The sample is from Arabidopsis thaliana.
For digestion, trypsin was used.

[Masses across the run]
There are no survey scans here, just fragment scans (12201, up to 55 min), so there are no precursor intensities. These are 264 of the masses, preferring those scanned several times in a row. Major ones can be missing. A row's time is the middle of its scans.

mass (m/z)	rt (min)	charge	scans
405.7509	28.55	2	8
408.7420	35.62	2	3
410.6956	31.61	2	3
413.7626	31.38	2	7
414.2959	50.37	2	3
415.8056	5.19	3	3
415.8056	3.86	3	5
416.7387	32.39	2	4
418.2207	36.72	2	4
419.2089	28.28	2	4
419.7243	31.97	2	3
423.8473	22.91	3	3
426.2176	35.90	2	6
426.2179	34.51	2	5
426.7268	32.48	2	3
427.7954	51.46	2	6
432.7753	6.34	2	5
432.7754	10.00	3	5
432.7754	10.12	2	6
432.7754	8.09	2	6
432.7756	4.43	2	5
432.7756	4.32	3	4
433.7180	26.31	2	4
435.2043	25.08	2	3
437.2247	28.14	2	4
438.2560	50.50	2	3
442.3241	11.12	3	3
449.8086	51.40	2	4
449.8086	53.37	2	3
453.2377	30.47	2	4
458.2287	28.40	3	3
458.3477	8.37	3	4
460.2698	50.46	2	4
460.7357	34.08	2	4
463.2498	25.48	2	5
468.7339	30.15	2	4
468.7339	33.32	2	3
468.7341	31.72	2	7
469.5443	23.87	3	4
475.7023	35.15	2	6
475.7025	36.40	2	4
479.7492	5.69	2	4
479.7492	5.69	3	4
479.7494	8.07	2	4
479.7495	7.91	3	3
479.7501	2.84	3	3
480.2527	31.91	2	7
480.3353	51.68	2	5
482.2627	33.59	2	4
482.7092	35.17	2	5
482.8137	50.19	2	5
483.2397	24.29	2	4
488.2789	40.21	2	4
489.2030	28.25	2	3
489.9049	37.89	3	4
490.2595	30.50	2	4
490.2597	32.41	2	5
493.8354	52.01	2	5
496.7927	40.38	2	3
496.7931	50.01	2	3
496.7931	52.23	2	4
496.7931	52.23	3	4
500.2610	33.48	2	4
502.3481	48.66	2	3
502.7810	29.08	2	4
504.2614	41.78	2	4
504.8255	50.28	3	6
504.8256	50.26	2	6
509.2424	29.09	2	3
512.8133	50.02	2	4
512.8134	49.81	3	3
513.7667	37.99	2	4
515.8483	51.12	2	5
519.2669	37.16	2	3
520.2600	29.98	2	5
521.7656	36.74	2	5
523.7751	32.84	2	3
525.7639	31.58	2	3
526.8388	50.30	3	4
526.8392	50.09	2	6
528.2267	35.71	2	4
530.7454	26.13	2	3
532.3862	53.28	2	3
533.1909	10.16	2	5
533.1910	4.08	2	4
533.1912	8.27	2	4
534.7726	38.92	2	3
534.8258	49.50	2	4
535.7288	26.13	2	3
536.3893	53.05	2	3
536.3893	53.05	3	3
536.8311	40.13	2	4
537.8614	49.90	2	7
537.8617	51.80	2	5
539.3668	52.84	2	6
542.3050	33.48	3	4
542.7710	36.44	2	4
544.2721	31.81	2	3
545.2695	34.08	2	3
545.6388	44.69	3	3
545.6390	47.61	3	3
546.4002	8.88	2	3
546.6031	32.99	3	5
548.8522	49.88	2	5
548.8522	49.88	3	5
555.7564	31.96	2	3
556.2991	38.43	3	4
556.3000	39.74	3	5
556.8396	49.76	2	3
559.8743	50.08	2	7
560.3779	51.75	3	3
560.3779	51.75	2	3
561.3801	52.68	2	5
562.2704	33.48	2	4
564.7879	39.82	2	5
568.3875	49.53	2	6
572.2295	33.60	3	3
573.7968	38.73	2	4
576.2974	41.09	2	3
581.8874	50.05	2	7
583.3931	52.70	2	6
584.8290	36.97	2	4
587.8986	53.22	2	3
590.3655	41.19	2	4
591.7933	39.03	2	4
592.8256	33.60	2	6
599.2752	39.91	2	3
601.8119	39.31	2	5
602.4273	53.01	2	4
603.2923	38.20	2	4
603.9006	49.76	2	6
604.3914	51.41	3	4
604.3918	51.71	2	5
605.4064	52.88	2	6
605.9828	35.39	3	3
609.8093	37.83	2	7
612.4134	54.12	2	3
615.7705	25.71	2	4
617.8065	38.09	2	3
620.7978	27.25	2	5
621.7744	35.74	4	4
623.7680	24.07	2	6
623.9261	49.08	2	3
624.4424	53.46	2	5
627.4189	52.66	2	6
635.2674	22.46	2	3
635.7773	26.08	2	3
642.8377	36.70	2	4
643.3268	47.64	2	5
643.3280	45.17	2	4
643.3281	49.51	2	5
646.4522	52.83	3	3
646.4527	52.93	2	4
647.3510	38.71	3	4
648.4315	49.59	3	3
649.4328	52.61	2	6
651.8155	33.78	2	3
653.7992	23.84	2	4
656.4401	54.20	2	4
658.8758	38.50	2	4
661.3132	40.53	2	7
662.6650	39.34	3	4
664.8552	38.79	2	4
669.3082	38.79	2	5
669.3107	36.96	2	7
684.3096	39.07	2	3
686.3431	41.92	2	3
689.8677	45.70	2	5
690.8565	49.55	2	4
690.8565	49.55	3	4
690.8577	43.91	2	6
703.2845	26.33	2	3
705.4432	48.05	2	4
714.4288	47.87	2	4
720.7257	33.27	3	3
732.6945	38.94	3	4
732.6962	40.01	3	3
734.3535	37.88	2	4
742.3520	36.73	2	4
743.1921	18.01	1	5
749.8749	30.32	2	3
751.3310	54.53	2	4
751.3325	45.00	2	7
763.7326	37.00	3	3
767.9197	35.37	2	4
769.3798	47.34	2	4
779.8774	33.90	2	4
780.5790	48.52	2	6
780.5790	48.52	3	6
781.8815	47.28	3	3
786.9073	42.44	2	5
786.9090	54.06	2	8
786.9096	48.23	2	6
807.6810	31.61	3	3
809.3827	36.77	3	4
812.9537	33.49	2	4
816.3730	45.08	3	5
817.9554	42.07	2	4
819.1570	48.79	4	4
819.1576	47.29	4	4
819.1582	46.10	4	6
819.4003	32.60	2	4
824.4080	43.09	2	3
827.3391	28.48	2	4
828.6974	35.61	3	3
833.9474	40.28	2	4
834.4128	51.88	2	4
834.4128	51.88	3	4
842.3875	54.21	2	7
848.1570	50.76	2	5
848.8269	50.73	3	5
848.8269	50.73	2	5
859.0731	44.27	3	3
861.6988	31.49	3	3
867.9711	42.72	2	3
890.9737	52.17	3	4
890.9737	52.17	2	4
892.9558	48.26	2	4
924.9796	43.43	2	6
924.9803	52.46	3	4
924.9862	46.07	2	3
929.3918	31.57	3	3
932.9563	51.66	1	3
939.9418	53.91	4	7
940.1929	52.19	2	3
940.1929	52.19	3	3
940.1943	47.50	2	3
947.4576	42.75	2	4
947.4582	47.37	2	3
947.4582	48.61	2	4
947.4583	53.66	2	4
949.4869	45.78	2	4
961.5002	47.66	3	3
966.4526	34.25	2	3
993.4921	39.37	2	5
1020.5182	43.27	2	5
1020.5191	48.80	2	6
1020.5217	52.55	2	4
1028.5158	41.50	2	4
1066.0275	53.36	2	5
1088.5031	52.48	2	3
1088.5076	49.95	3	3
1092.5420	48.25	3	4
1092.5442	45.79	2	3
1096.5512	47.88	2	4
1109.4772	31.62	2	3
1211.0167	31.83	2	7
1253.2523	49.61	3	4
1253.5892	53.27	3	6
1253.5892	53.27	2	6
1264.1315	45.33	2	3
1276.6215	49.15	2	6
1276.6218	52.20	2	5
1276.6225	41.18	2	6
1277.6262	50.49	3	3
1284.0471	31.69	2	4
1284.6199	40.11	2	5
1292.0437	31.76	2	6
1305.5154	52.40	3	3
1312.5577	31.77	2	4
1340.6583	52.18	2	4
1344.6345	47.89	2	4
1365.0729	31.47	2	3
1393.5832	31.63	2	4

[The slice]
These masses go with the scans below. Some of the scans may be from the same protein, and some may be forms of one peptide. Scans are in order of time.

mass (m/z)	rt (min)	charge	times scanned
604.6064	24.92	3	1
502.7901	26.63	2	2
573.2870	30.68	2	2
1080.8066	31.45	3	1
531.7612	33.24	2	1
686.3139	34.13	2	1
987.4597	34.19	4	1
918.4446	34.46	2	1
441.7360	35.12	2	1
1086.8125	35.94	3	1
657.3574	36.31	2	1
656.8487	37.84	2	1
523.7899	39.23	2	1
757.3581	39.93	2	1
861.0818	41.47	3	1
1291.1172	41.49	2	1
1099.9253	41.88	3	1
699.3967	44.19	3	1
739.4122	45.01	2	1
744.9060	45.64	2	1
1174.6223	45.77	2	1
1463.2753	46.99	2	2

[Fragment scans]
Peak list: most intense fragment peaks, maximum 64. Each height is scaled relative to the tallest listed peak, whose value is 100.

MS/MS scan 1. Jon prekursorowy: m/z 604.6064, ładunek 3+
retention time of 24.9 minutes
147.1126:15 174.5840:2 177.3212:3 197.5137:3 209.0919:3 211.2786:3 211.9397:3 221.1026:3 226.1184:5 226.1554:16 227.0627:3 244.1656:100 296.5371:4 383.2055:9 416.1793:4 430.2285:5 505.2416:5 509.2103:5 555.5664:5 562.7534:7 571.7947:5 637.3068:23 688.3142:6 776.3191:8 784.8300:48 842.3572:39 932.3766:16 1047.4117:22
Identified fragments: 147.1126 [y(1)] | 244.1656 [y(2)] | 430.2285 [y(4)] | 688.3142 [y(6)] | 932.3766 [y(8)] | 1047.4117 [y(9)] | 842.3572 [y(14)++] | 637.3068 [b(5)] | 383.2055 [b(6)++] | 505.2416 [b(8)++] | 562.7534 [b(9)++] | 784.8300 [b(13)++] | 226.1554 [y(2)-H2O] | 226.1184 [b(2)-H2O] | 776.3191 [b(13)-NH3++] | 509.2103 [int(DQQH)]
Candidate peptides: {"KDQQHKDEDEEGEPK": "99%"}
Protein: Protein SLOW WALKER 2 (SWA2, F4IDC2)

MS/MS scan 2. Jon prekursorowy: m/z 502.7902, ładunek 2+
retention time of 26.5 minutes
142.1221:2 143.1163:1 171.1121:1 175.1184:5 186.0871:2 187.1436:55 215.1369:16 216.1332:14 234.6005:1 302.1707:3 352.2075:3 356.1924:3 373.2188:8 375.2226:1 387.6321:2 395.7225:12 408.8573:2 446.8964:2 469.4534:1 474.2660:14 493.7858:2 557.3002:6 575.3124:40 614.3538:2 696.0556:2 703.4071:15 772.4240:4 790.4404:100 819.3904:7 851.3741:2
Identified fragments: 575.3124 [y(4)] | 703.4071 [y(5)] | 352.2075 [y(5)++] | 790.4404 [y(6)] | 395.7225 [y(6)++] | 215.1369 [b(2)] | 302.1707 [b(3)] | 557.3002 [y(4)-H2O] | 772.4240 [y(6)-H2O] | 187.1436 [a(2)] | 493.7858 [precursor-H2O++] | 216.1332 [int(SK)]
Candidate peptides: {"LTSKLEWK": "30%"}
Protein: Carbohydrate esterase, putative (DUF303) (At3g53010, Q0WNN6), if the peptide is right

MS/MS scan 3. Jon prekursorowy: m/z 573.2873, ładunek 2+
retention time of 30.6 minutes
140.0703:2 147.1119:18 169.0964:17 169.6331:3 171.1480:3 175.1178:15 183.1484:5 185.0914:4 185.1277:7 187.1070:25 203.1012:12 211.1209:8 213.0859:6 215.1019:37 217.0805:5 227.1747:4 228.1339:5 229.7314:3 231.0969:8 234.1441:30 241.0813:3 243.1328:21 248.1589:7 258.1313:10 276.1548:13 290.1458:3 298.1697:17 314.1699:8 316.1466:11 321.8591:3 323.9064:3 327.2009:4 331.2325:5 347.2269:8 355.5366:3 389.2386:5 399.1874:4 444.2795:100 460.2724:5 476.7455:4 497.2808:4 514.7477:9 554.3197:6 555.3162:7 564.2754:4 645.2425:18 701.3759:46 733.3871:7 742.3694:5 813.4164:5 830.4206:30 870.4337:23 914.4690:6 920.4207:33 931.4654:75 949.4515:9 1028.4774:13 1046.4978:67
Identified fragments: 147.1119 [y(1)] | 234.1441 [y(2)] | 347.2269 [y(3)] | 444.2795 [y(4)] | 701.3759 [y(6)] | 830.4206 [y(7)] | 931.4654 [y(8)] | 1046.4978 [y(9)] | 215.1019 [b(2)] | 316.1466 [b(3)] | 554.3197 [y(5)-H2O] | 555.3162 [y(5)-NH3] | 1028.4774 [y(9)-H2O] | 514.7477 [y(9)-H2O++] | 187.1070 [a(2)] | 564.2754 [precursor-H2O++] | 203.1012 [int(TE-CO)] | 213.0859 [int(TE-H2O)] | 217.0805 [int(DT)] | 231.0969 [int(TE)]
Candidate peptides: {"VDTEEQPLSK": "99%"}
Protein: GBF-interacting protein 1 (GIP1, Q8VZS6)

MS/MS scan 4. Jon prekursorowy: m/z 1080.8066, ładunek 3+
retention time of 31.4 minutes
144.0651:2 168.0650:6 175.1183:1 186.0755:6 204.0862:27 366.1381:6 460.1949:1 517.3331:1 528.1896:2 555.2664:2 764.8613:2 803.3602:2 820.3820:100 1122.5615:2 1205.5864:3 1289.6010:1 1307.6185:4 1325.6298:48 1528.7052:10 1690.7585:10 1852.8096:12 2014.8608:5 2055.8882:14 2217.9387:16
Identified fragments: no assignments
Candidate peptides: no reliable match

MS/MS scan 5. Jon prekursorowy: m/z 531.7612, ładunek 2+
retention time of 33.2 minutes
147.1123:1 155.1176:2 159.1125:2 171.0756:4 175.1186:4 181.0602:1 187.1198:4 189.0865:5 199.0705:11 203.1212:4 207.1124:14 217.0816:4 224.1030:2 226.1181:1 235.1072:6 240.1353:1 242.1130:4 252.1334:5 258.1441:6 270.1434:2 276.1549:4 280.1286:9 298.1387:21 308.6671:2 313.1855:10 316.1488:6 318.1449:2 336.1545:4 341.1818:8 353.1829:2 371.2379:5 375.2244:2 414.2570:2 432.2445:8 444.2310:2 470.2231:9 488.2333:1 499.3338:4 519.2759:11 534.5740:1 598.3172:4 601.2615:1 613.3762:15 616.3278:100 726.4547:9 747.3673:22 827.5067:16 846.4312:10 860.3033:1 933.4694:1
Identified fragments: 147.1123 [y(1)] | 276.1549 [y(2)] | 375.2244 [y(3)] | 432.2445 [y(4)] | 519.2759 [y(5)] | 616.3278 [y(6)] | 308.6671 [y(6)++] | 747.3673 [y(7)] | 846.4312 [y(8)] | 933.4694 [y(9)] | 217.0816 [b(2)] | 316.1488 [b(3)] | 258.1441 [y(2)-H2O] | 598.3172 [y(6)-H2O] | 199.0705 [b(2)-H2O] | 298.1387 [b(3)-H2O] | 189.0865 [a(2)] | 224.1030 [int(PSG-H2O)] | 242.1130 [int(PSG)] | 318.1449 [int(SVM)] | 341.1818 [int(PSGV)] | 470.2231 [int(PSGVE)]
Candidate peptides: {"ESVMPSGVEK": "99%"}
Protein: GBF-interacting protein 1 N-terminal domain-containing protein (Q9LVK1)

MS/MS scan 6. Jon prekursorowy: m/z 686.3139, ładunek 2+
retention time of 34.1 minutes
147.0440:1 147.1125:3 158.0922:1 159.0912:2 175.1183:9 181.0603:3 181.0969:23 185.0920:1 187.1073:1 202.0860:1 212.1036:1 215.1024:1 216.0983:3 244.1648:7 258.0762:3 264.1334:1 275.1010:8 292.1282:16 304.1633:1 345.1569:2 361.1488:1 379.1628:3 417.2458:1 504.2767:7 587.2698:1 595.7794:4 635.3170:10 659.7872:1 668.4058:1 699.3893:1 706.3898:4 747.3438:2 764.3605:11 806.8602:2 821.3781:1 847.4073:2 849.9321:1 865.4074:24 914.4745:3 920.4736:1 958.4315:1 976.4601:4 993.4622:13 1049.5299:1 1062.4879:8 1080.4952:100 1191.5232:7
Identified fragments: 175.1183 [y(1)] | 304.1633 [y(2)] | 417.2458 [y(3)] | 504.2767 [y(4)] | 635.3170 [y(5)] | 764.3605 [y(6)] | 865.4074 [y(7)] | 993.4622 [y(8)] | 1080.4952 [y(9)] | 292.1282 [b(2)] | 379.1628 [b(3)] | 158.0922 [y(1)-NH3] | 1062.4879 [y(9)-H2O] | 1191.5232 [y(10)-NH3] | 595.7794 [y(10)-H2O++] | 275.1010 [b(2)-NH3] | 361.1488 [b(3)-H2O] | 264.1334 [a(2)] | 216.0983 [int(QS)]
Candidate peptides: {"YQSQTEMSLER": "99%"}
Protein: GBF-interacting protein 1 N-terminal domain-containing protein (At1g29370, A0A178WAI2)

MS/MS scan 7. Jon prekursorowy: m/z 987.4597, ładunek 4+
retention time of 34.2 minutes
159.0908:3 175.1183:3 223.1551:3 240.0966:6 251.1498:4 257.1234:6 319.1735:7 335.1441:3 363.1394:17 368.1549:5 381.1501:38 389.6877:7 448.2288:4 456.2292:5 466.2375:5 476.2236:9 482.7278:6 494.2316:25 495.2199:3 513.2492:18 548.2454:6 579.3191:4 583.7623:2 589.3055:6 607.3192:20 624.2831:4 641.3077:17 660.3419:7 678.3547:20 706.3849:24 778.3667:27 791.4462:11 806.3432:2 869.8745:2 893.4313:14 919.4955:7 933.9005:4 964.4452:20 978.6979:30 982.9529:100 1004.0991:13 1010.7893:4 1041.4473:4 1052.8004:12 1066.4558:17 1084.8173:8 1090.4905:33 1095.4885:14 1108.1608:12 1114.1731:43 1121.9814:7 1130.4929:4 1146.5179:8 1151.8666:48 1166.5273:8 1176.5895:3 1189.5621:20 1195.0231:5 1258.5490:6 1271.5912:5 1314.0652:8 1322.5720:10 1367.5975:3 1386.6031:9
Identified fragments: 175.1183 [y(1)] | 319.1735 [y(3)] | 456.2292 [y(4)] | 513.2492 [y(5)] | 641.3077 [y(6)] | 778.3667 [y(7)] | 389.6877 [y(7)++] | 964.4452 [y(8)] | 482.7278 [y(8)++] | 1095.4885 [y(9)] | 548.2454 [y(9)++] | 1166.5273 [y(10)] | 583.7623 [y(10)++] | 1367.5975 [y(12)] | 869.8745 [y(15)++] | 933.9005 [y(16)++] | 1066.4558 [y(18)++] | 1130.4929 [y(19)++] | 1258.5490 [y(21)++] | 1322.5720 [y(22)++] | 1386.6031 [y(23)++] | 1052.8004 [y(26)+++] | 1090.4905 [y(27)+++] | 1114.1731 [y(28)+++] | 1151.8666 [y(29)+++] | 1189.5621 [y(30)+++] | 381.1501 [b(3)] | 494.2316 [b(4)] | 607.3192 [b(5)] | 678.3547 [b(6)] | 791.4462 [b(7)] | 919.4955 [b(8)] | 624.2831 [y(6)-NH3] | 1121.9814 [y(19)-NH3++] | 1314.0652 [y(22)-NH3++] | 363.1394 [b(3)-H2O] | 476.2236 [b(4)-H2O] | 589.3055 [b(5)-H2O] | 660.3419 [b(6)-H2O] | 466.2375 [a(4)] | 579.3191 [a(5)] | 982.9529 [precursor-H2O++++] | 223.1551 [int(HL-CO)] | 251.1498 [int(HL)] | 257.1234 [int(QQ)] | 159.0908 [immonium W]
Candidate peptides: {"ENHLLALQQQQQQQQHQQQNENSAMWHQGHGSR": "99%"}
Protein: GBF-interacting protein 1 N-terminal domain-containing protein (At1g29370, A0A178WAI2)

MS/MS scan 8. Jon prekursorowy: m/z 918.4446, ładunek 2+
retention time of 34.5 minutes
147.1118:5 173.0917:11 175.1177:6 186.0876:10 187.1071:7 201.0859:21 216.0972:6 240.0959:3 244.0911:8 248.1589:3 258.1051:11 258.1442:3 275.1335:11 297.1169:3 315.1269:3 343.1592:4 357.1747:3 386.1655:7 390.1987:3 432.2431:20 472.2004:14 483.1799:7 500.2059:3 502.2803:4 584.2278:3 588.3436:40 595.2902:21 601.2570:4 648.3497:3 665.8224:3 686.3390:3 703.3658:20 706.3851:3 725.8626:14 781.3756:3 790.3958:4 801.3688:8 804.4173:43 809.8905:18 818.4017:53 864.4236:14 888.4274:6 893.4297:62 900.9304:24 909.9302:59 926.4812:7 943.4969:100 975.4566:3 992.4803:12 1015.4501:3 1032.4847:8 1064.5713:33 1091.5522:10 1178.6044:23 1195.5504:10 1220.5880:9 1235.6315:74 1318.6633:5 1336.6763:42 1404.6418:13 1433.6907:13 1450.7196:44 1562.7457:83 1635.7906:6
Identified fragments: 147.1118 [y(1)] | 248.1589 [y(2)] | 432.2431 [y(4)] | 588.3436 [y(5)] | 703.3658 [y(6)] | 804.4173 [y(7)] | 1064.5713 [y(9)] | 1178.6044 [y(10)] | 1235.6315 [y(11)] | 1336.6763 [y(12)] | 1450.7196 [y(13)] | 725.8626 [y(13)++] | 1635.7906 [y(15)] | 818.4017 [y(15)++] | 201.0859 [b(2)] | 258.1051 [b(3)] | 386.1655 [b(4)] | 500.2059 [b(5)] | 601.2570 [b(6)] | 1404.6418 [b(13)] | 686.3390 [y(6)-NH3] | 1318.6633 [y(12)-H2O] | 1433.6907 [y(13)-NH3] | 781.3756 [y(14)-NH3++] | 809.8905 [y(15)-NH3++] | 240.0959 [b(3)-H2O] | 483.1799 [b(5)-NH3] | 584.2278 [b(6)-NH3] | 1015.4501 [b(10)-NH3] | 173.0917 [a(2)] | 909.9302 [precursor-NH3++] | 186.0876 [int(GQ)] | 216.0972 [int(NT)] | 297.1169 [int(EGQ-H2O)] | 315.1269 [int(EGQ)]
Candidate peptides: {"AEGQNTGNFLTDRPSTK": "98%"}
Protein: Protein SPIRAL1 (SPR1, Q9SJW3) (or a close relative)

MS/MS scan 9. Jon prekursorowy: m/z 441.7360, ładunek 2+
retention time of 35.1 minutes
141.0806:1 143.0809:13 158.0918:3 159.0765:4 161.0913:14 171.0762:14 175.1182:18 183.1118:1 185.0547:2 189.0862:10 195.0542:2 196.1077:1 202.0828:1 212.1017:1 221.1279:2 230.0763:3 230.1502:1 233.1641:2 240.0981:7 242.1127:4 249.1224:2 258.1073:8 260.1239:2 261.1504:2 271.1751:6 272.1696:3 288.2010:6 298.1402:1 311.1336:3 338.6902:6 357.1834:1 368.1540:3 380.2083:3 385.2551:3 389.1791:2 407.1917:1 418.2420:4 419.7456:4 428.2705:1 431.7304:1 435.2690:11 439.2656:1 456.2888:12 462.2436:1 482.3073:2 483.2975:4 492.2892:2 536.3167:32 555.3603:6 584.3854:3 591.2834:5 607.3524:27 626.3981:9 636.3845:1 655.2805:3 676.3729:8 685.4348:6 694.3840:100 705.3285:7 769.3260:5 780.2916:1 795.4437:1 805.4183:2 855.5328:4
Identified fragments: 175.1182 [y(1)] | 288.2010 [y(2)] | 435.2690 [y(3)] | 536.3167 [y(4)] | 607.3524 [y(5)] | 694.3840 [y(6)] | 189.0862 [b(2)] | 158.0918 [y(1)-NH3] | 271.1751 [y(2)-NH3] | 418.2420 [y(3)-NH3] | 676.3729 [y(6)-H2O] | 338.6902 [y(6)-H2O++] | 171.0762 [b(2)-H2O] | 258.1073 [b(3)-H2O] | 161.0913 [a(2)] | 159.0765 [int(SA)] | 221.1279 [int(TF-CO)] | 242.1127 [int(TSA-H2O)] | 249.1224 [int(TF)] | 260.1239 [int(TSA)] | 407.1917 [int(SATF)]
Candidate peptides: {"STSATFLR": "99%"}
Protein: 26S proteasome regulatory subunit 4 homolog A (RPT2A, Q9SZD4) (or a close relative)

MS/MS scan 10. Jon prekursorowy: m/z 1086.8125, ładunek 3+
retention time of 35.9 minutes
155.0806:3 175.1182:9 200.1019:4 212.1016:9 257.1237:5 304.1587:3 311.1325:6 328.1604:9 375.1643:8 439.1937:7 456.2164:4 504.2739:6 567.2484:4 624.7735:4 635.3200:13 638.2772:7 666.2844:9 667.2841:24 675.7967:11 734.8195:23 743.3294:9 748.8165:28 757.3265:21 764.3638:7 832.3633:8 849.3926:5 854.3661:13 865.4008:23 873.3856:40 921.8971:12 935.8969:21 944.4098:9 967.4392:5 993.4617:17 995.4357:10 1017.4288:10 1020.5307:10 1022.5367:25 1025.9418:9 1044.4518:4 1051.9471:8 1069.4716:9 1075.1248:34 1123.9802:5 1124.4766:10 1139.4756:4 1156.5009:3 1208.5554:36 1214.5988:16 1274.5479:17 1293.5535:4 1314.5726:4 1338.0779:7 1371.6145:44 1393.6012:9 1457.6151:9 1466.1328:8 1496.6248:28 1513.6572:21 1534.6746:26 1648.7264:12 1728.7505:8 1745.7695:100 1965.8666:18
Compared with scan 6, the neutral mass is about 1886.80 Da heavier. Recurring here: that scan's y(1), y(2), y(4), y(5), y(6), y(7) and y(8).
Identified fragments: 175.1182 [y(1)] | 304.1587 [y(2)] | 504.2739 [y(4)] | 635.3200 [y(5)] | 764.3638 [y(6)] | 865.4008 [y(7)] | 993.4617 [y(8)] | 1208.5554 [y(10)] | 1371.6145 [y(11)] | 1534.6746 [y(12)] | 1648.7264 [y(13)] | 1745.7695 [y(14)] | 873.3856 [y(14)++] | 1965.8666 [y(16)] | 1051.9471 [y(17)++] | 1123.9802 [y(19)++] | 1338.0779 [y(22)++] | 1466.1328 [y(24)++] | 200.1019 [b(2)] | 328.1604 [b(3)] | 456.2164 [b(4)] | 849.3926 [b(7)] | 1069.4716 [b(9)] | 1156.5009 [b(10)] | 1293.5535 [b(11)] | 675.7967 [b(12)++] | 1513.6572 [b(13)] | 757.3265 [b(13)++] | 944.4098 [b(16)++] | 1025.9418 [b(17)++] | 1728.7505 [y(14)-NH3] | 1393.6012 [y(23)-NH3++] | 1457.6151 [y(24)-NH3++] | 311.1325 [b(3)-NH3] | 439.1937 [b(4)-NH3] | 567.2484 [b(5)-NH3] | 832.3633 [b(7)-NH3] | 995.4357 [b(8)-NH3] | 1139.4756 [b(10)-NH3] | 638.2772 [b(11)-H2O++] | 667.2841 [b(12)-NH3++] | 1496.6248 [b(13)-NH3] | 748.8165 [b(13)-NH3++] | 854.3661 [b(15)-NH3++] | 935.8969 [b(16)-NH3++] | 1017.4288 [b(17)-NH3++] | 1124.4766 [b(19)-H2O++] | 212.1016 [int(PN)] | 257.1237 [int(QQ)] | 375.1643 [int(YPN)] | 666.2844 [int(PNYYQ)]
Candidate peptides: {"QAQQQQHYGSHGYPNYYQSQTEMSLER": "99%"}
Protein: GBF-interacting protein 1 N-terminal domain-containing protein (At1g29370, A0A178WAI2)

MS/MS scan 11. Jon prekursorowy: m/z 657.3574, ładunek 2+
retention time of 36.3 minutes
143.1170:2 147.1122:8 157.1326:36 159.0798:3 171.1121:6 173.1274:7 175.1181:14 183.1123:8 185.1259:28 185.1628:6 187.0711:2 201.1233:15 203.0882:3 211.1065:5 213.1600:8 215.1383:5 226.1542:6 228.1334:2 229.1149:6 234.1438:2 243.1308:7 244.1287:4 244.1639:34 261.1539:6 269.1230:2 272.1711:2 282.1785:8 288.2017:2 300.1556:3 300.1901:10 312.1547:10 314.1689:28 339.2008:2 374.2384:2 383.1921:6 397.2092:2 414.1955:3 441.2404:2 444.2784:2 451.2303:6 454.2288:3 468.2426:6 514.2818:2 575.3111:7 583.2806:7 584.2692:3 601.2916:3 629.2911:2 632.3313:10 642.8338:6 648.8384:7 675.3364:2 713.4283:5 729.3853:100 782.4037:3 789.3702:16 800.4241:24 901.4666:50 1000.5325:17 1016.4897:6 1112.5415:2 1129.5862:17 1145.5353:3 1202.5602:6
Identified fragments: 147.1122 [y(1)] | 261.1539 [y(2)] | 374.2384 [y(3)] | 575.3111 [y(6)] | 632.3313 [y(7)] | 729.3853 [y(8)] | 800.4241 [y(9)] | 901.4666 [y(10)] | 451.2303 [y(10)++] | 1000.5325 [y(11)] | 1129.5862 [y(12)] | 185.1259 [b(2)] | 314.1689 [b(3)] | 514.2818 [b(5)] | 244.1287 [y(2)-NH3] | 782.4037 [y(9)-H2O] | 1112.5415 [y(12)-NH3] | 157.1326 [a(2)] | 648.8384 [precursor-NH3++] | 173.1274 [int(VT-CO)] | 183.1123 [int(VT-H2O)] | 201.1233 [int(VT)] | 211.1065 [int(EV-H2O)] | 215.1383 [int(IE-CO)] | 228.1334 [int(LN)] | 229.1149 [int(EV)] | 243.1308 [int(IE)] | 269.1230 [int(PGGG)]
Candidate peptides: {"AIEVTAPGGGSLNK": "99%"}
Protein: Cold shock domain-containing protein 3 (CSP3, Q94C69)

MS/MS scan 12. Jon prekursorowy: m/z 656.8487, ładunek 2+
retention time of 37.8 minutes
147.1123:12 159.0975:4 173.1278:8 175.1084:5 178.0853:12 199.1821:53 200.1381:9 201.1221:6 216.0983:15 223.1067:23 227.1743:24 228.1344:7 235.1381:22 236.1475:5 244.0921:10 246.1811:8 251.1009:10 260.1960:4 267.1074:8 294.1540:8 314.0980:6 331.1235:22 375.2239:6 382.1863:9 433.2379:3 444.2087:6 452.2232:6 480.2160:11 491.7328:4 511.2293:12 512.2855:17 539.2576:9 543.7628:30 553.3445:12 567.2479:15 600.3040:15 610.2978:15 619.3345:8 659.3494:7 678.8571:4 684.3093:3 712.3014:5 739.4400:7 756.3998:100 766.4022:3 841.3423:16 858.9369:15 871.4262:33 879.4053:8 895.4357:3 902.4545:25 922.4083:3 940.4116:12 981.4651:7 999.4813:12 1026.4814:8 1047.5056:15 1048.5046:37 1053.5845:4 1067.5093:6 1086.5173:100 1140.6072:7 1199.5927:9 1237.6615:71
Identified fragments: 147.1123 [y(1)] | 246.1811 [y(2)] | 375.2239 [y(3)] | 512.2855 [y(4)] | 659.3494 [y(5)] | 756.3998 [y(6)] | 871.4262 [y(7)] | 999.4813 [y(8)] | 1086.5173 [y(9)] | 543.7628 [y(9)++] | 1199.5927 [y(10)] | 600.3040 [y(10)++] | 227.1743 [b(2)] | 1067.5093 [b(9)] | 981.4651 [y(8)-H2O] | 491.7328 [y(8)-NH3++] | 199.1821 [a(2)] | 173.1278 [int(LS-CO)] | 201.1221 [int(LS)] | 216.0983 [int(SQ)] | 244.0921 [int(QD)] | 267.1074 [int(HE)] | 331.1235 [int(SQD)] | 382.1863 [int(PFH)] | 444.2087 [int(LSQD)] | 511.2293 [int(PFHE)] | 610.2978 [int(PFHEV)]
Candidate peptides: {"LLSQDPFHEVK": "99%"}
Protein: GBF-interacting protein 1 N-terminal domain-containing protein (At1g29370, A0A178WAI2)

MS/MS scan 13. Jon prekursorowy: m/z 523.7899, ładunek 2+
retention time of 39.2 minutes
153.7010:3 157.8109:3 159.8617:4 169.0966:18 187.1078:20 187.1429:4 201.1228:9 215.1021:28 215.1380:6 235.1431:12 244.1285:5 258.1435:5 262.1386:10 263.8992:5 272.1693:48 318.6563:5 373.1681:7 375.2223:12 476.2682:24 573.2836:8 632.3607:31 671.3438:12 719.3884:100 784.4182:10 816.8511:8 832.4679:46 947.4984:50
Identified fragments: 262.1386 [y(2)] | 375.2223 [y(3)] | 476.2682 [y(4)] | 632.3607 [y(6)] | 719.3884 [y(7)] | 832.4679 [y(8)] | 947.4984 [y(9)] | 215.1021 [b(2)] | 244.1285 [y(2)-H2O] | 187.1078 [a(2)] | 187.1429 [int(TL-CO)] | 201.1228 [int(IS)] | 215.1380 [int(TL)] | 258.1435 [int(ISG)] | 373.1681 [int(DISG)]
Candidate peptides: {"VDISGVTLDK": "99%"}
Protein: Large ribosomal subunit protein eL6x (RPL6C, Q9C9C5) (or a close relative)

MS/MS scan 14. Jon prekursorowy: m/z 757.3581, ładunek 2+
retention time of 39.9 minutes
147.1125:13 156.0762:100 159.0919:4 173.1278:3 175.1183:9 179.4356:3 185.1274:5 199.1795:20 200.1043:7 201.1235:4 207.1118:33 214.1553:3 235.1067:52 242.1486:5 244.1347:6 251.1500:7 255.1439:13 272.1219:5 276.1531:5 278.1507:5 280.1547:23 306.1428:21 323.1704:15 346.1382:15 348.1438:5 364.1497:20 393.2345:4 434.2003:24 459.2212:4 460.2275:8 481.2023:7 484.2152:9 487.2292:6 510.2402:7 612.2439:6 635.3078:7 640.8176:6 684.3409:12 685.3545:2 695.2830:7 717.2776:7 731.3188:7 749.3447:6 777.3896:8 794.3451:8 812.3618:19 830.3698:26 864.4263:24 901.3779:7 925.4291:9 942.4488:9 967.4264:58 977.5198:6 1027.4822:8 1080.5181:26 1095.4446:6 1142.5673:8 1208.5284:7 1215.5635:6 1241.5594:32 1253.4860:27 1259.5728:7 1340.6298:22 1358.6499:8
Identified fragments: 156.0762 [y(1)] | 255.1439 [y(2)] | 487.2292 [y(4)] | 717.2776 [y(6)] | 830.3698 [y(7)] | 967.4264 [y(8)] | 484.2152 [y(8)++] | 1080.5181 [y(9)] | 235.1067 [b(2)] | 306.1428 [b(3)] | 434.2003 [b(4)] | 684.3409 [b(6)] | 1027.4822 [b(9)] | 1259.5728 [b(11)] | 1358.6499 [b(12)] | 812.3618 [y(7)-H2O] | 1241.5594 [b(11)-H2O] | 1340.6298 [b(12)-H2O] | 207.1118 [a(2)] | 278.1507 [a(3)] | 173.1278 [int(TV-CO)] | 200.1043 [int(AQ)] | 201.1235 [int(TV)] | 214.1553 [int(QI-CO)] | 242.1486 [int(QI)] | 251.1500 [int(IH)] | 481.2023 [int(HLDD)]
Candidate peptides: {"AYAQIHLDDMTVH": "99%"}
Protein: Sucrose nonfermenting 4-like protein (SNF4, Q944A6)

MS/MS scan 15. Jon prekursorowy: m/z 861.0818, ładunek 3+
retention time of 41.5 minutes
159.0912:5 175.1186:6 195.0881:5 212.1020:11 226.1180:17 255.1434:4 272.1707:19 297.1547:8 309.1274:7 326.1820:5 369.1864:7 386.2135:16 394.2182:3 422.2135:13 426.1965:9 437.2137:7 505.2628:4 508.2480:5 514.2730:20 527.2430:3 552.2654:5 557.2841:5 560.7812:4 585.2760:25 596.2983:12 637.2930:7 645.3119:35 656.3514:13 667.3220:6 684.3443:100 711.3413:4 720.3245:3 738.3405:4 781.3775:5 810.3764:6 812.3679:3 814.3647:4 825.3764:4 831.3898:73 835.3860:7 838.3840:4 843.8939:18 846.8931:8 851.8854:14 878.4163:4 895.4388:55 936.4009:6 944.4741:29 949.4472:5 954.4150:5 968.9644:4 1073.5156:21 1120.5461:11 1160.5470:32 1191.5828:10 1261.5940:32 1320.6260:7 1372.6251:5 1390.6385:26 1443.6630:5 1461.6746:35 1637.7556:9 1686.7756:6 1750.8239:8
Identified fragments: 175.1186 [y(1)] | 272.1707 [y(2)] | 386.2135 [y(3)] | 514.2730 [y(4)] | 645.3119 [y(5)] | 831.3898 [y(6)] | 944.4741 [y(7)] | 1073.5156 [y(8)] | 1160.5470 [y(9)] | 1261.5940 [y(10)] | 1390.6385 [y(11)] | 1461.6746 [y(12)] | 1686.7756 [y(14)] | 843.8939 [y(14)++] | 949.4472 [y(16)++] | 195.0881 [b(2)] | 309.1274 [b(3)] | 422.2135 [b(4)] | 585.2760 [b(5)] | 684.3443 [b(6)] | 895.4388 [b(8)] | 1120.5461 [b(10)] | 560.7812 [b(10)++] | 1191.5828 [b(11)] | 596.2983 [b(11)++] | 1320.6260 [b(12)] | 711.3413 [b(13)++] | 1637.7556 [b(15)] | 1750.8239 [b(16)] | 968.9644 [b(17)++] | 255.1434 [y(2)-NH3] | 369.1864 [y(3)-NH3] | 814.3647 [y(6)-NH3] | 1372.6251 [y(11)-H2O] | 1443.6630 [y(12)-H2O] | 835.3860 [y(14)-NH3++] | 667.3220 [b(6)-NH3] | 878.4163 [b(8)-NH3] | 552.2654 [b(10)-NH3++] | 810.3764 [b(15)-H2O++] | 394.2182 [a(4)] | 557.2841 [a(5)] | 656.3514 [a(6)] | 212.1020 [int(PN)] | 226.1180 [int(PQ)] | 297.1547 [int(PQA)] | 426.1965 [int(PQAE)] | 437.2137 [int(PNPQ)] | 508.2480 [int(PNPQA)] | 527.2430 [int(PQAET)] | 637.2930 [int(PNPQAE)] | 159.0912 [immonium W]
Candidate peptides: {"HGNIYVPNPQAETSEIWMQNPR": "99%"}
Protein: GBF-interacting protein 1 N-terminal domain-containing protein (Q9LVK1)

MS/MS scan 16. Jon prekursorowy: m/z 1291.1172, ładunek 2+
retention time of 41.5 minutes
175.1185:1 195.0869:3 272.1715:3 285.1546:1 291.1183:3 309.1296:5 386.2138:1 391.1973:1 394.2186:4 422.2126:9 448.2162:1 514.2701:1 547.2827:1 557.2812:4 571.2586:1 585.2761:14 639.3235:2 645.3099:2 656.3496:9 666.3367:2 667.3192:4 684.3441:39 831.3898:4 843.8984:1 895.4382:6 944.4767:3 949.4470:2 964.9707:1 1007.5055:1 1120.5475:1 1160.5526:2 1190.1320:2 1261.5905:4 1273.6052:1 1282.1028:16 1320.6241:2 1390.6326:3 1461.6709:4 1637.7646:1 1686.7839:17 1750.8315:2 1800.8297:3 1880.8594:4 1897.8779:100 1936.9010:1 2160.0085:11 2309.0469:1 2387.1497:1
The same neutral mass as scan 15, in a different charge state and at about the same time. Recurring here: that scan's y(7), y(9), y(10), y(11), y(12), y(14), y(14)++ and y(16)++.
Identified fragments: 175.1185 [y(1)] | 272.1715 [y(2)] | 386.2138 [y(3)] | 514.2701 [y(4)] | 645.3099 [y(5)] | 831.3898 [y(6)] | 944.4767 [y(7)] | 1160.5526 [y(9)] | 1261.5905 [y(10)] | 1390.6326 [y(11)] | 1461.6709 [y(12)] | 1686.7839 [y(14)] | 843.8984 [y(14)++] | 1800.8297 [y(15)] | 1897.8779 [y(16)] | 949.4470 [y(16)++] | 2160.0085 [y(18)] | 2387.1497 [y(20)] | 195.0869 [b(2)] | 309.1296 [b(3)] | 422.2126 [b(4)] | 585.2761 [b(5)] | 684.3441 [b(6)] | 895.4382 [b(8)] | 1120.5475 [b(10)] | 1320.6241 [b(12)] | 1637.7646 [b(15)] | 1750.8315 [b(16)] | 1936.9010 [b(17)] | 1880.8594 [y(16)-NH3] | 291.1183 [b(3)-H2O] | 666.3367 [b(6)-H2O] | 667.3192 [b(6)-NH3] | 394.2186 [a(4)] | 557.2812 [a(5)] | 656.3496 [a(6)] | 1282.1028 [precursor-H2O++] | 285.1546 [int(GNI)] | 391.1973 [int(NIY)] | 448.2162 [int(GNIY)]
Candidate peptides: {"HGNIYVPNPQAETSEIWMQNPR": "99%"}
Protein: GBF-interacting protein 1 N-terminal domain-containing protein (Q9LVK1)

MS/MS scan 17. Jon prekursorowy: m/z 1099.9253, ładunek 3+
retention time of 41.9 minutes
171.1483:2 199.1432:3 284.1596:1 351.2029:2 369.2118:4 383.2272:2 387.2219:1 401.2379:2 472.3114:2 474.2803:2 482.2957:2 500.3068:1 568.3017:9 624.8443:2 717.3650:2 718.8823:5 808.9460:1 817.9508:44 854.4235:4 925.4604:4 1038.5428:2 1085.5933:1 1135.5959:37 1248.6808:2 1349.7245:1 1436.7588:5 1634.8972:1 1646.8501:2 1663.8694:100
Identified fragments: 1349.7245 [y(12)] | 1436.7588 [y(13)] | 718.8823 [y(13)++] | 1634.8972 [b(15)] | 817.9508 [b(15)++] | 808.9460 [b(15)-H2O++]
Candidate peptides: {"DLKPENLLLDAQGNLKVSDFGLSALSRQ[Deamidated]VR": "35%"}
Protein: CBL-interacting serine/threonine-protein kinase 26 (CIPK26, Q84VQ3), if the peptide is right

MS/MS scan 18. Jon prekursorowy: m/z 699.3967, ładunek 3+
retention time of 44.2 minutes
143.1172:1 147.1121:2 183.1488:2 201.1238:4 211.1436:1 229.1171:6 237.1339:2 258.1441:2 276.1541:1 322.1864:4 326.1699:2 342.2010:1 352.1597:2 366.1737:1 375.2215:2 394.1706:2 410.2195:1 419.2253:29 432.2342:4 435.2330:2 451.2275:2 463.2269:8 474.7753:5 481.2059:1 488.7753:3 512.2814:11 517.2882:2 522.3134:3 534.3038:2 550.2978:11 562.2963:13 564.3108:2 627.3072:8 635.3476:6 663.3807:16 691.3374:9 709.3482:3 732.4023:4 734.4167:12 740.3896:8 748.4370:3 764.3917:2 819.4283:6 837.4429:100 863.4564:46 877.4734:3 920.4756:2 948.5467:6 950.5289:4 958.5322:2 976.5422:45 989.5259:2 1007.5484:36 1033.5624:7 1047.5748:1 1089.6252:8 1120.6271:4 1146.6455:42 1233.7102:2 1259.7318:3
Identified fragments: 147.1121 [y(1)] | 276.1541 [y(2)] | 375.2215 [y(3)] | 512.2814 [y(4)] | 627.3072 [y(5)] | 740.3896 [y(6)] | 837.4429 [y(7)] | 419.2253 [y(7)++] | 950.5289 [y(8)] | 1007.5484 [y(9)] | 1120.6271 [y(10)] | 1233.7102 [y(11)] | 229.1171 [b(2)] | 342.2010 [b(3)] | 550.2978 [b(5)] | 663.3807 [b(6)] | 734.4167 [b(7)] | 863.4564 [b(8)] | 432.2342 [b(8)++] | 976.5422 [b(9)] | 488.7753 [b(9)++] | 1089.6252 [b(10)] | 1146.6455 [b(11)] | 1259.7318 [b(12)] | 258.1441 [y(2)-H2O] | 819.4283 [y(7)-H2O] | 410.2195 [y(7)-H2O++] | 958.5322 [b(9)-H2O] | 201.1238 [a(2)] | 948.5467 [a(9)] | 183.1488 [int(LP-CO)] | 211.1436 [int(LP)] | 237.1339 [int(HV)] | 322.1864 [int(IAH)] | 326.1699 [int(PLD)] | 352.1597 [int(DHV)] | 366.1737 [int(LDH)] | 451.2275 [int(EIAH)] | 463.2269 [int(PLDH)] | 481.2059 [int(DHVE)] | 562.2963 [int(PLDHV)] | 691.3374 [int(PLDHVE)]
Candidate peptides: {"VEIAHIAELIGLPLDHVEK": "99%"}
Protein: 26S proteasome non-ATPase regulatory subunit 11 homolog (RPN6, Q9LP45)

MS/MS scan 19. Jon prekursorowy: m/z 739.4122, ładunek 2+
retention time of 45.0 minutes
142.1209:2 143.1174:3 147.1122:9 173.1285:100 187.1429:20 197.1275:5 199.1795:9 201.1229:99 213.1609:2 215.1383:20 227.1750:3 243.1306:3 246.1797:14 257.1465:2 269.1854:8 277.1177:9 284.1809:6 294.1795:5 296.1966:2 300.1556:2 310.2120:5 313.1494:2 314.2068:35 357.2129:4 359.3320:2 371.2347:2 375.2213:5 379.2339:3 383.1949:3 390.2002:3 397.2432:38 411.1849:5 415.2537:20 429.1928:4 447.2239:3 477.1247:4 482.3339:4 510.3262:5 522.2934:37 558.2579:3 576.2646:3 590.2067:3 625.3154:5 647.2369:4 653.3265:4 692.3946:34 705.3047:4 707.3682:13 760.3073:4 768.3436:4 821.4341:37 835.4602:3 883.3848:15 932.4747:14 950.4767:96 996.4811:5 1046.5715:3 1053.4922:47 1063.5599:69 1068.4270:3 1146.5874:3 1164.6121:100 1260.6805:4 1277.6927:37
Identified fragments: 147.1122 [y(1)] | 246.1797 [y(2)] | 375.2213 [y(3)] | 522.2934 [y(4)] | 692.3946 [y(6)] | 821.4341 [y(7)] | 950.4767 [y(8)] | 1063.5599 [y(9)] | 1164.6121 [y(10)] | 1277.6927 [y(11)] | 201.1229 [b(2)] | 314.2068 [b(3)] | 415.2537 [b(4)] | 357.2129 [y(3)-H2O] | 932.4747 [y(8)-H2O] | 1146.5874 [y(10)-H2O] | 1260.6805 [y(11)-NH3] | 296.1966 [b(3)-H2O] | 397.2432 [b(4)-H2O] | 510.3262 [b(5)-H2O] | 173.1285 [a(2)] | 187.1429 [int(LT-CO)] | 197.1275 [int(LT-H2O)] | 199.1795 [int(LL-CO)] | 215.1383 [int(LT)] | 227.1750 [int(LL)] | 243.1306 [int(IE)] | 277.1177 [int(FE)] | 300.1556 [int(EGI)] | 390.2002 [int(IFE)] | 429.1928 [int(IEEG)] | 447.2239 [int(EGIF)]
Candidate peptides: {"SLLTIEEGIFEVK": "99%"}
Protein: Heat shock 70 kDa protein 1 (HSP70-1, P22953) (or a close relative)

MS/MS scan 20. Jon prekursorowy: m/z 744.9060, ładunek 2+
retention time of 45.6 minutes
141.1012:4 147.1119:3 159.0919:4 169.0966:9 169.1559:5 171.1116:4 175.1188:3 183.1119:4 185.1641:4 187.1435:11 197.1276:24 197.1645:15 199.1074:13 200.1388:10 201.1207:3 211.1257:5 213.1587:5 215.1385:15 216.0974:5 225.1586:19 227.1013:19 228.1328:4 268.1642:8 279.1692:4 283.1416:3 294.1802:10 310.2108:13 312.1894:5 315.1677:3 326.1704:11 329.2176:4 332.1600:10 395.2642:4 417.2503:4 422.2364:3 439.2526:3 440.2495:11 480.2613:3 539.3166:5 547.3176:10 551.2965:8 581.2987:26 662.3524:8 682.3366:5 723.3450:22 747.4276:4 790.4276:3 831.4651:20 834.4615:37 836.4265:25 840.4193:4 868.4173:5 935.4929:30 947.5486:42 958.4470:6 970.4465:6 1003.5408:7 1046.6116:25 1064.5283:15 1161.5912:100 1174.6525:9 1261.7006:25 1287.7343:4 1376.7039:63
Identified fragments: 147.1119 [y(1)] | 294.1802 [y(2)] | 480.2613 [y(3)] | 551.2965 [y(4)] | 723.3450 [y(6)] | 836.4265 [y(7)] | 935.4929 [y(8)] | 1064.5283 [y(9)] | 1161.5912 [y(10)] | 581.2987 [y(10)++] | 215.1385 [b(2)] | 197.1276 [b(2)-H2O] | 310.2108 [b(3)-H2O] | 187.1435 [a(2)] | 312.1894 [int(TIP)] | 326.1704 [int(PEV)] | 439.2526 [int(IPEV)] | 159.0919 [immonium W]
Candidate peptides: {"ITIPEVLGDAWFK": "99%"}
Protein: CBL-interacting serine/threonine-protein kinase 26 (CIPK26, Q84VQ3)

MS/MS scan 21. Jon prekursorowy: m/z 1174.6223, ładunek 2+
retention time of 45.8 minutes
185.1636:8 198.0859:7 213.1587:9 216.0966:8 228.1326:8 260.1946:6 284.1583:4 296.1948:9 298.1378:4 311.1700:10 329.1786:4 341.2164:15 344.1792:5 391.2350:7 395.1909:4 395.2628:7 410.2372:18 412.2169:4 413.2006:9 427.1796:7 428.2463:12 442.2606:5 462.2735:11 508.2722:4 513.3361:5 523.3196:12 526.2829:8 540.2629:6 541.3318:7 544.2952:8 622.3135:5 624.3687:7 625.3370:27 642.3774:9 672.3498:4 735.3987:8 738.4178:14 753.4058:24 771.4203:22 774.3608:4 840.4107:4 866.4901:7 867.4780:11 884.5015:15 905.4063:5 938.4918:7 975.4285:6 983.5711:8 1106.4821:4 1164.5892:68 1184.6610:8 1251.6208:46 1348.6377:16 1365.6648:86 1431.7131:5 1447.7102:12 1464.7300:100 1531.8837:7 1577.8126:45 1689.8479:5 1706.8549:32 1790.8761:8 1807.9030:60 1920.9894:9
Identified fragments: 260.1946 [y(2)] | 391.2350 [y(3)] | 462.2735 [y(4)] | 625.3370 [y(5)] | 738.4178 [y(6)] | 938.4918 [y(8)] | 1164.5892 [y(10)] | 1251.6208 [y(11)] | 1365.6648 [y(12)] | 1464.7300 [y(13)] | 1577.8126 [y(14)] | 1706.8549 [y(15)] | 1807.9030 [y(16)] | 1920.9894 [y(17)] | 213.1587 [b(2)] | 341.2164 [b(3)] | 428.2463 [b(4)] | 541.3318 [b(5)] | 642.3774 [b(6)] | 771.4203 [b(7)] | 884.5015 [b(8)] | 983.5711 [b(9)] | 1348.6377 [y(12)-NH3] | 1447.7102 [y(13)-NH3] | 1790.8761 [y(16)-NH3] | 410.2372 [b(4)-H2O] | 523.3196 [b(5)-H2O] | 624.3687 [b(6)-H2O] | 753.4058 [b(7)-H2O] | 866.4901 [b(8)-H2O] | 867.4780 [b(8)-NH3] | 185.1636 [a(2)] | 513.3361 [a(5)] | 198.0859 [int(QS-H2O)] | 216.0966 [int(QS)] | 228.1326 [int(VQ)] | 298.1378 [int(PEA)] | 311.1700 [int(QSL-H2O)] | 329.1786 [int(QSL)] | 344.1792 [int(LTE)] | 427.1796 [int(PEAE)] | 540.2629 [int(PEAEI)]
Candidate peptides: {"IVQSLTEIVNSPEAEIYAMLK": "99%"}
Protein: GBF-interacting protein 1 N-terminal domain-containing protein (At1g29370, A0A178WAI2)

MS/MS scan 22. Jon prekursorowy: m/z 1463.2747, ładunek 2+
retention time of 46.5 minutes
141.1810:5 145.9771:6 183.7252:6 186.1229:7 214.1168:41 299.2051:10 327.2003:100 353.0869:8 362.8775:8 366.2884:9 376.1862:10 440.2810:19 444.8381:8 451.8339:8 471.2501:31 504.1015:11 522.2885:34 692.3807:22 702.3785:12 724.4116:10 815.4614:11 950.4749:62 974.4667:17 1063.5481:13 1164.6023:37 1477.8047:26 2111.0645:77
Against scan 19, this peptide measures about 1447.72 Da heavier. Shared peaks include scan 19's y(4), y(8), y(9) and y(10).
Identified fragments: 522.2885 [y(4)] | 950.4749 [y(8)] | 1063.5481 [y(9)] | 1164.6023 [y(10)] | 1477.8047 [y(13)] | 2111.0645 [y(20)] | 214.1168 [b(2)] | 327.2003 [b(3)] | 440.2810 [b(4)] | 702.3785 [b(6)] | 815.4614 [b(7)] | 186.1229 [a(2)] | 299.2051 [a(3)] | 376.1862 [int(IFD)]
Candidate peptides: {"NVLIFDLGGGTFDVSLLTIEEGIFEVK": "90%"}
Protein: Heat shock 70 kDa protein 1 (HSP70-1, P22953) (or a close relative)

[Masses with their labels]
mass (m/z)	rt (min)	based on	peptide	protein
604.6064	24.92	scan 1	KDQQHKDEDEEGEPK	SWA2
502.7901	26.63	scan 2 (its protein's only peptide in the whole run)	LTSKLEWK (only a guess)	Carbohydrate esterase, putative (DUF303) (Q0WNN6), if the peptide is right (rests on one peptide)
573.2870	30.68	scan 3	VDTEEQPLSK	GIP1
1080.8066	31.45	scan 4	unknown	-
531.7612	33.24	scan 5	ESVMPSGVEK	GBF-interacting protein 1 N-terminal domain-containing protein (Q9LVK1)
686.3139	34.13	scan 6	YQSQTEMSLER	GBF-interacting protein 1 N-terminal domain-containing protein (A0A178WAI2)
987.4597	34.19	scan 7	ENHLLALQQQQQQQQHQQQNENSAMWHQGHGSR	GBF-interacting protein 1 N-terminal domain-containing protein (A0A178WAI2)
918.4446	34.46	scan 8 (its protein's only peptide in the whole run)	AEGQNTGNFLTDRPSTK	SPR1 (or a close relative) (rests on one peptide)
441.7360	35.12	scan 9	STSATFLR	RPT2A (or a close relative)
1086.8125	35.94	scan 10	QAQQQQHYGSHGYPNYYQSQTEMSLER	GBF-interacting protein 1 N-terminal domain-containing protein (A0A178WAI2)
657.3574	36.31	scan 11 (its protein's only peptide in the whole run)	AIEVTAPGGGSLNK	CSP3 (rests on one peptide)
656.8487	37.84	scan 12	LLSQDPFHEVK	GBF-interacting protein 1 N-terminal domain-containing protein (A0A178WAI2)
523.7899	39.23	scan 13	VDISGVTLDK	RPL6C (or a close relative)
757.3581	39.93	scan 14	AYAQIHLDDMTVH	SNF4
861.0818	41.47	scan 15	HGNIYVPNPQAETSEIWMQNPR	GBF-interacting protein 1 N-terminal domain-containing protein (Q9LVK1)
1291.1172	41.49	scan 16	HGNIYVPNPQAETSEIWMQNPR	GBF-interacting protein 1 N-terminal domain-containing protein (Q9LVK1)
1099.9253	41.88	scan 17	DLKPENLLLDAQGNLKVSDFGLSALSRQ[Deamidated]VR (only a guess)	CIPK26, if the peptide is right
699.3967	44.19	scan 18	VEIAHIAELIGLPLDHVEK	RPN6
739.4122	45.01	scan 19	SLLTIEEGIFEVK	HSP70-1 (or a close relative)
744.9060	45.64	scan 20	ITIPEVLGDAWFK	CIPK26
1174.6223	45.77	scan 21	IVQSLTEIVNSPEAEIYAMLK	GBF-interacting protein 1 N-terminal domain-containing protein (A0A178WAI2)
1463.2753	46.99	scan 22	NVLIFDLGGGTFDVSLLTIEEGIFEVK	HSP70-1 (or a close relative)

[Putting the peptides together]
- Scans 5, 15 and 16: 2 peptides of GBF-interacting protein 1 N-terminal domain-containing protein (Q9LVK1). These scans cover residues 315-324 and 728-749 of its 870 residues.
- Scans 6, 7, 10, 12 and 21: 5 peptides of GBF-interacting protein 1 N-terminal domain-containing protein (At1g29370, A0A178WAI2). These scans cover residues 24-44, 57-67, 705-737 and 776-802 of its 831 residues.
- Scans 19 and 22: 2 peptides of Heat shock 70 kDa protein 1 (HSP70-1, P22953). These scans cover residues 200-226 of its 651 residues. Each could also come from a close relative.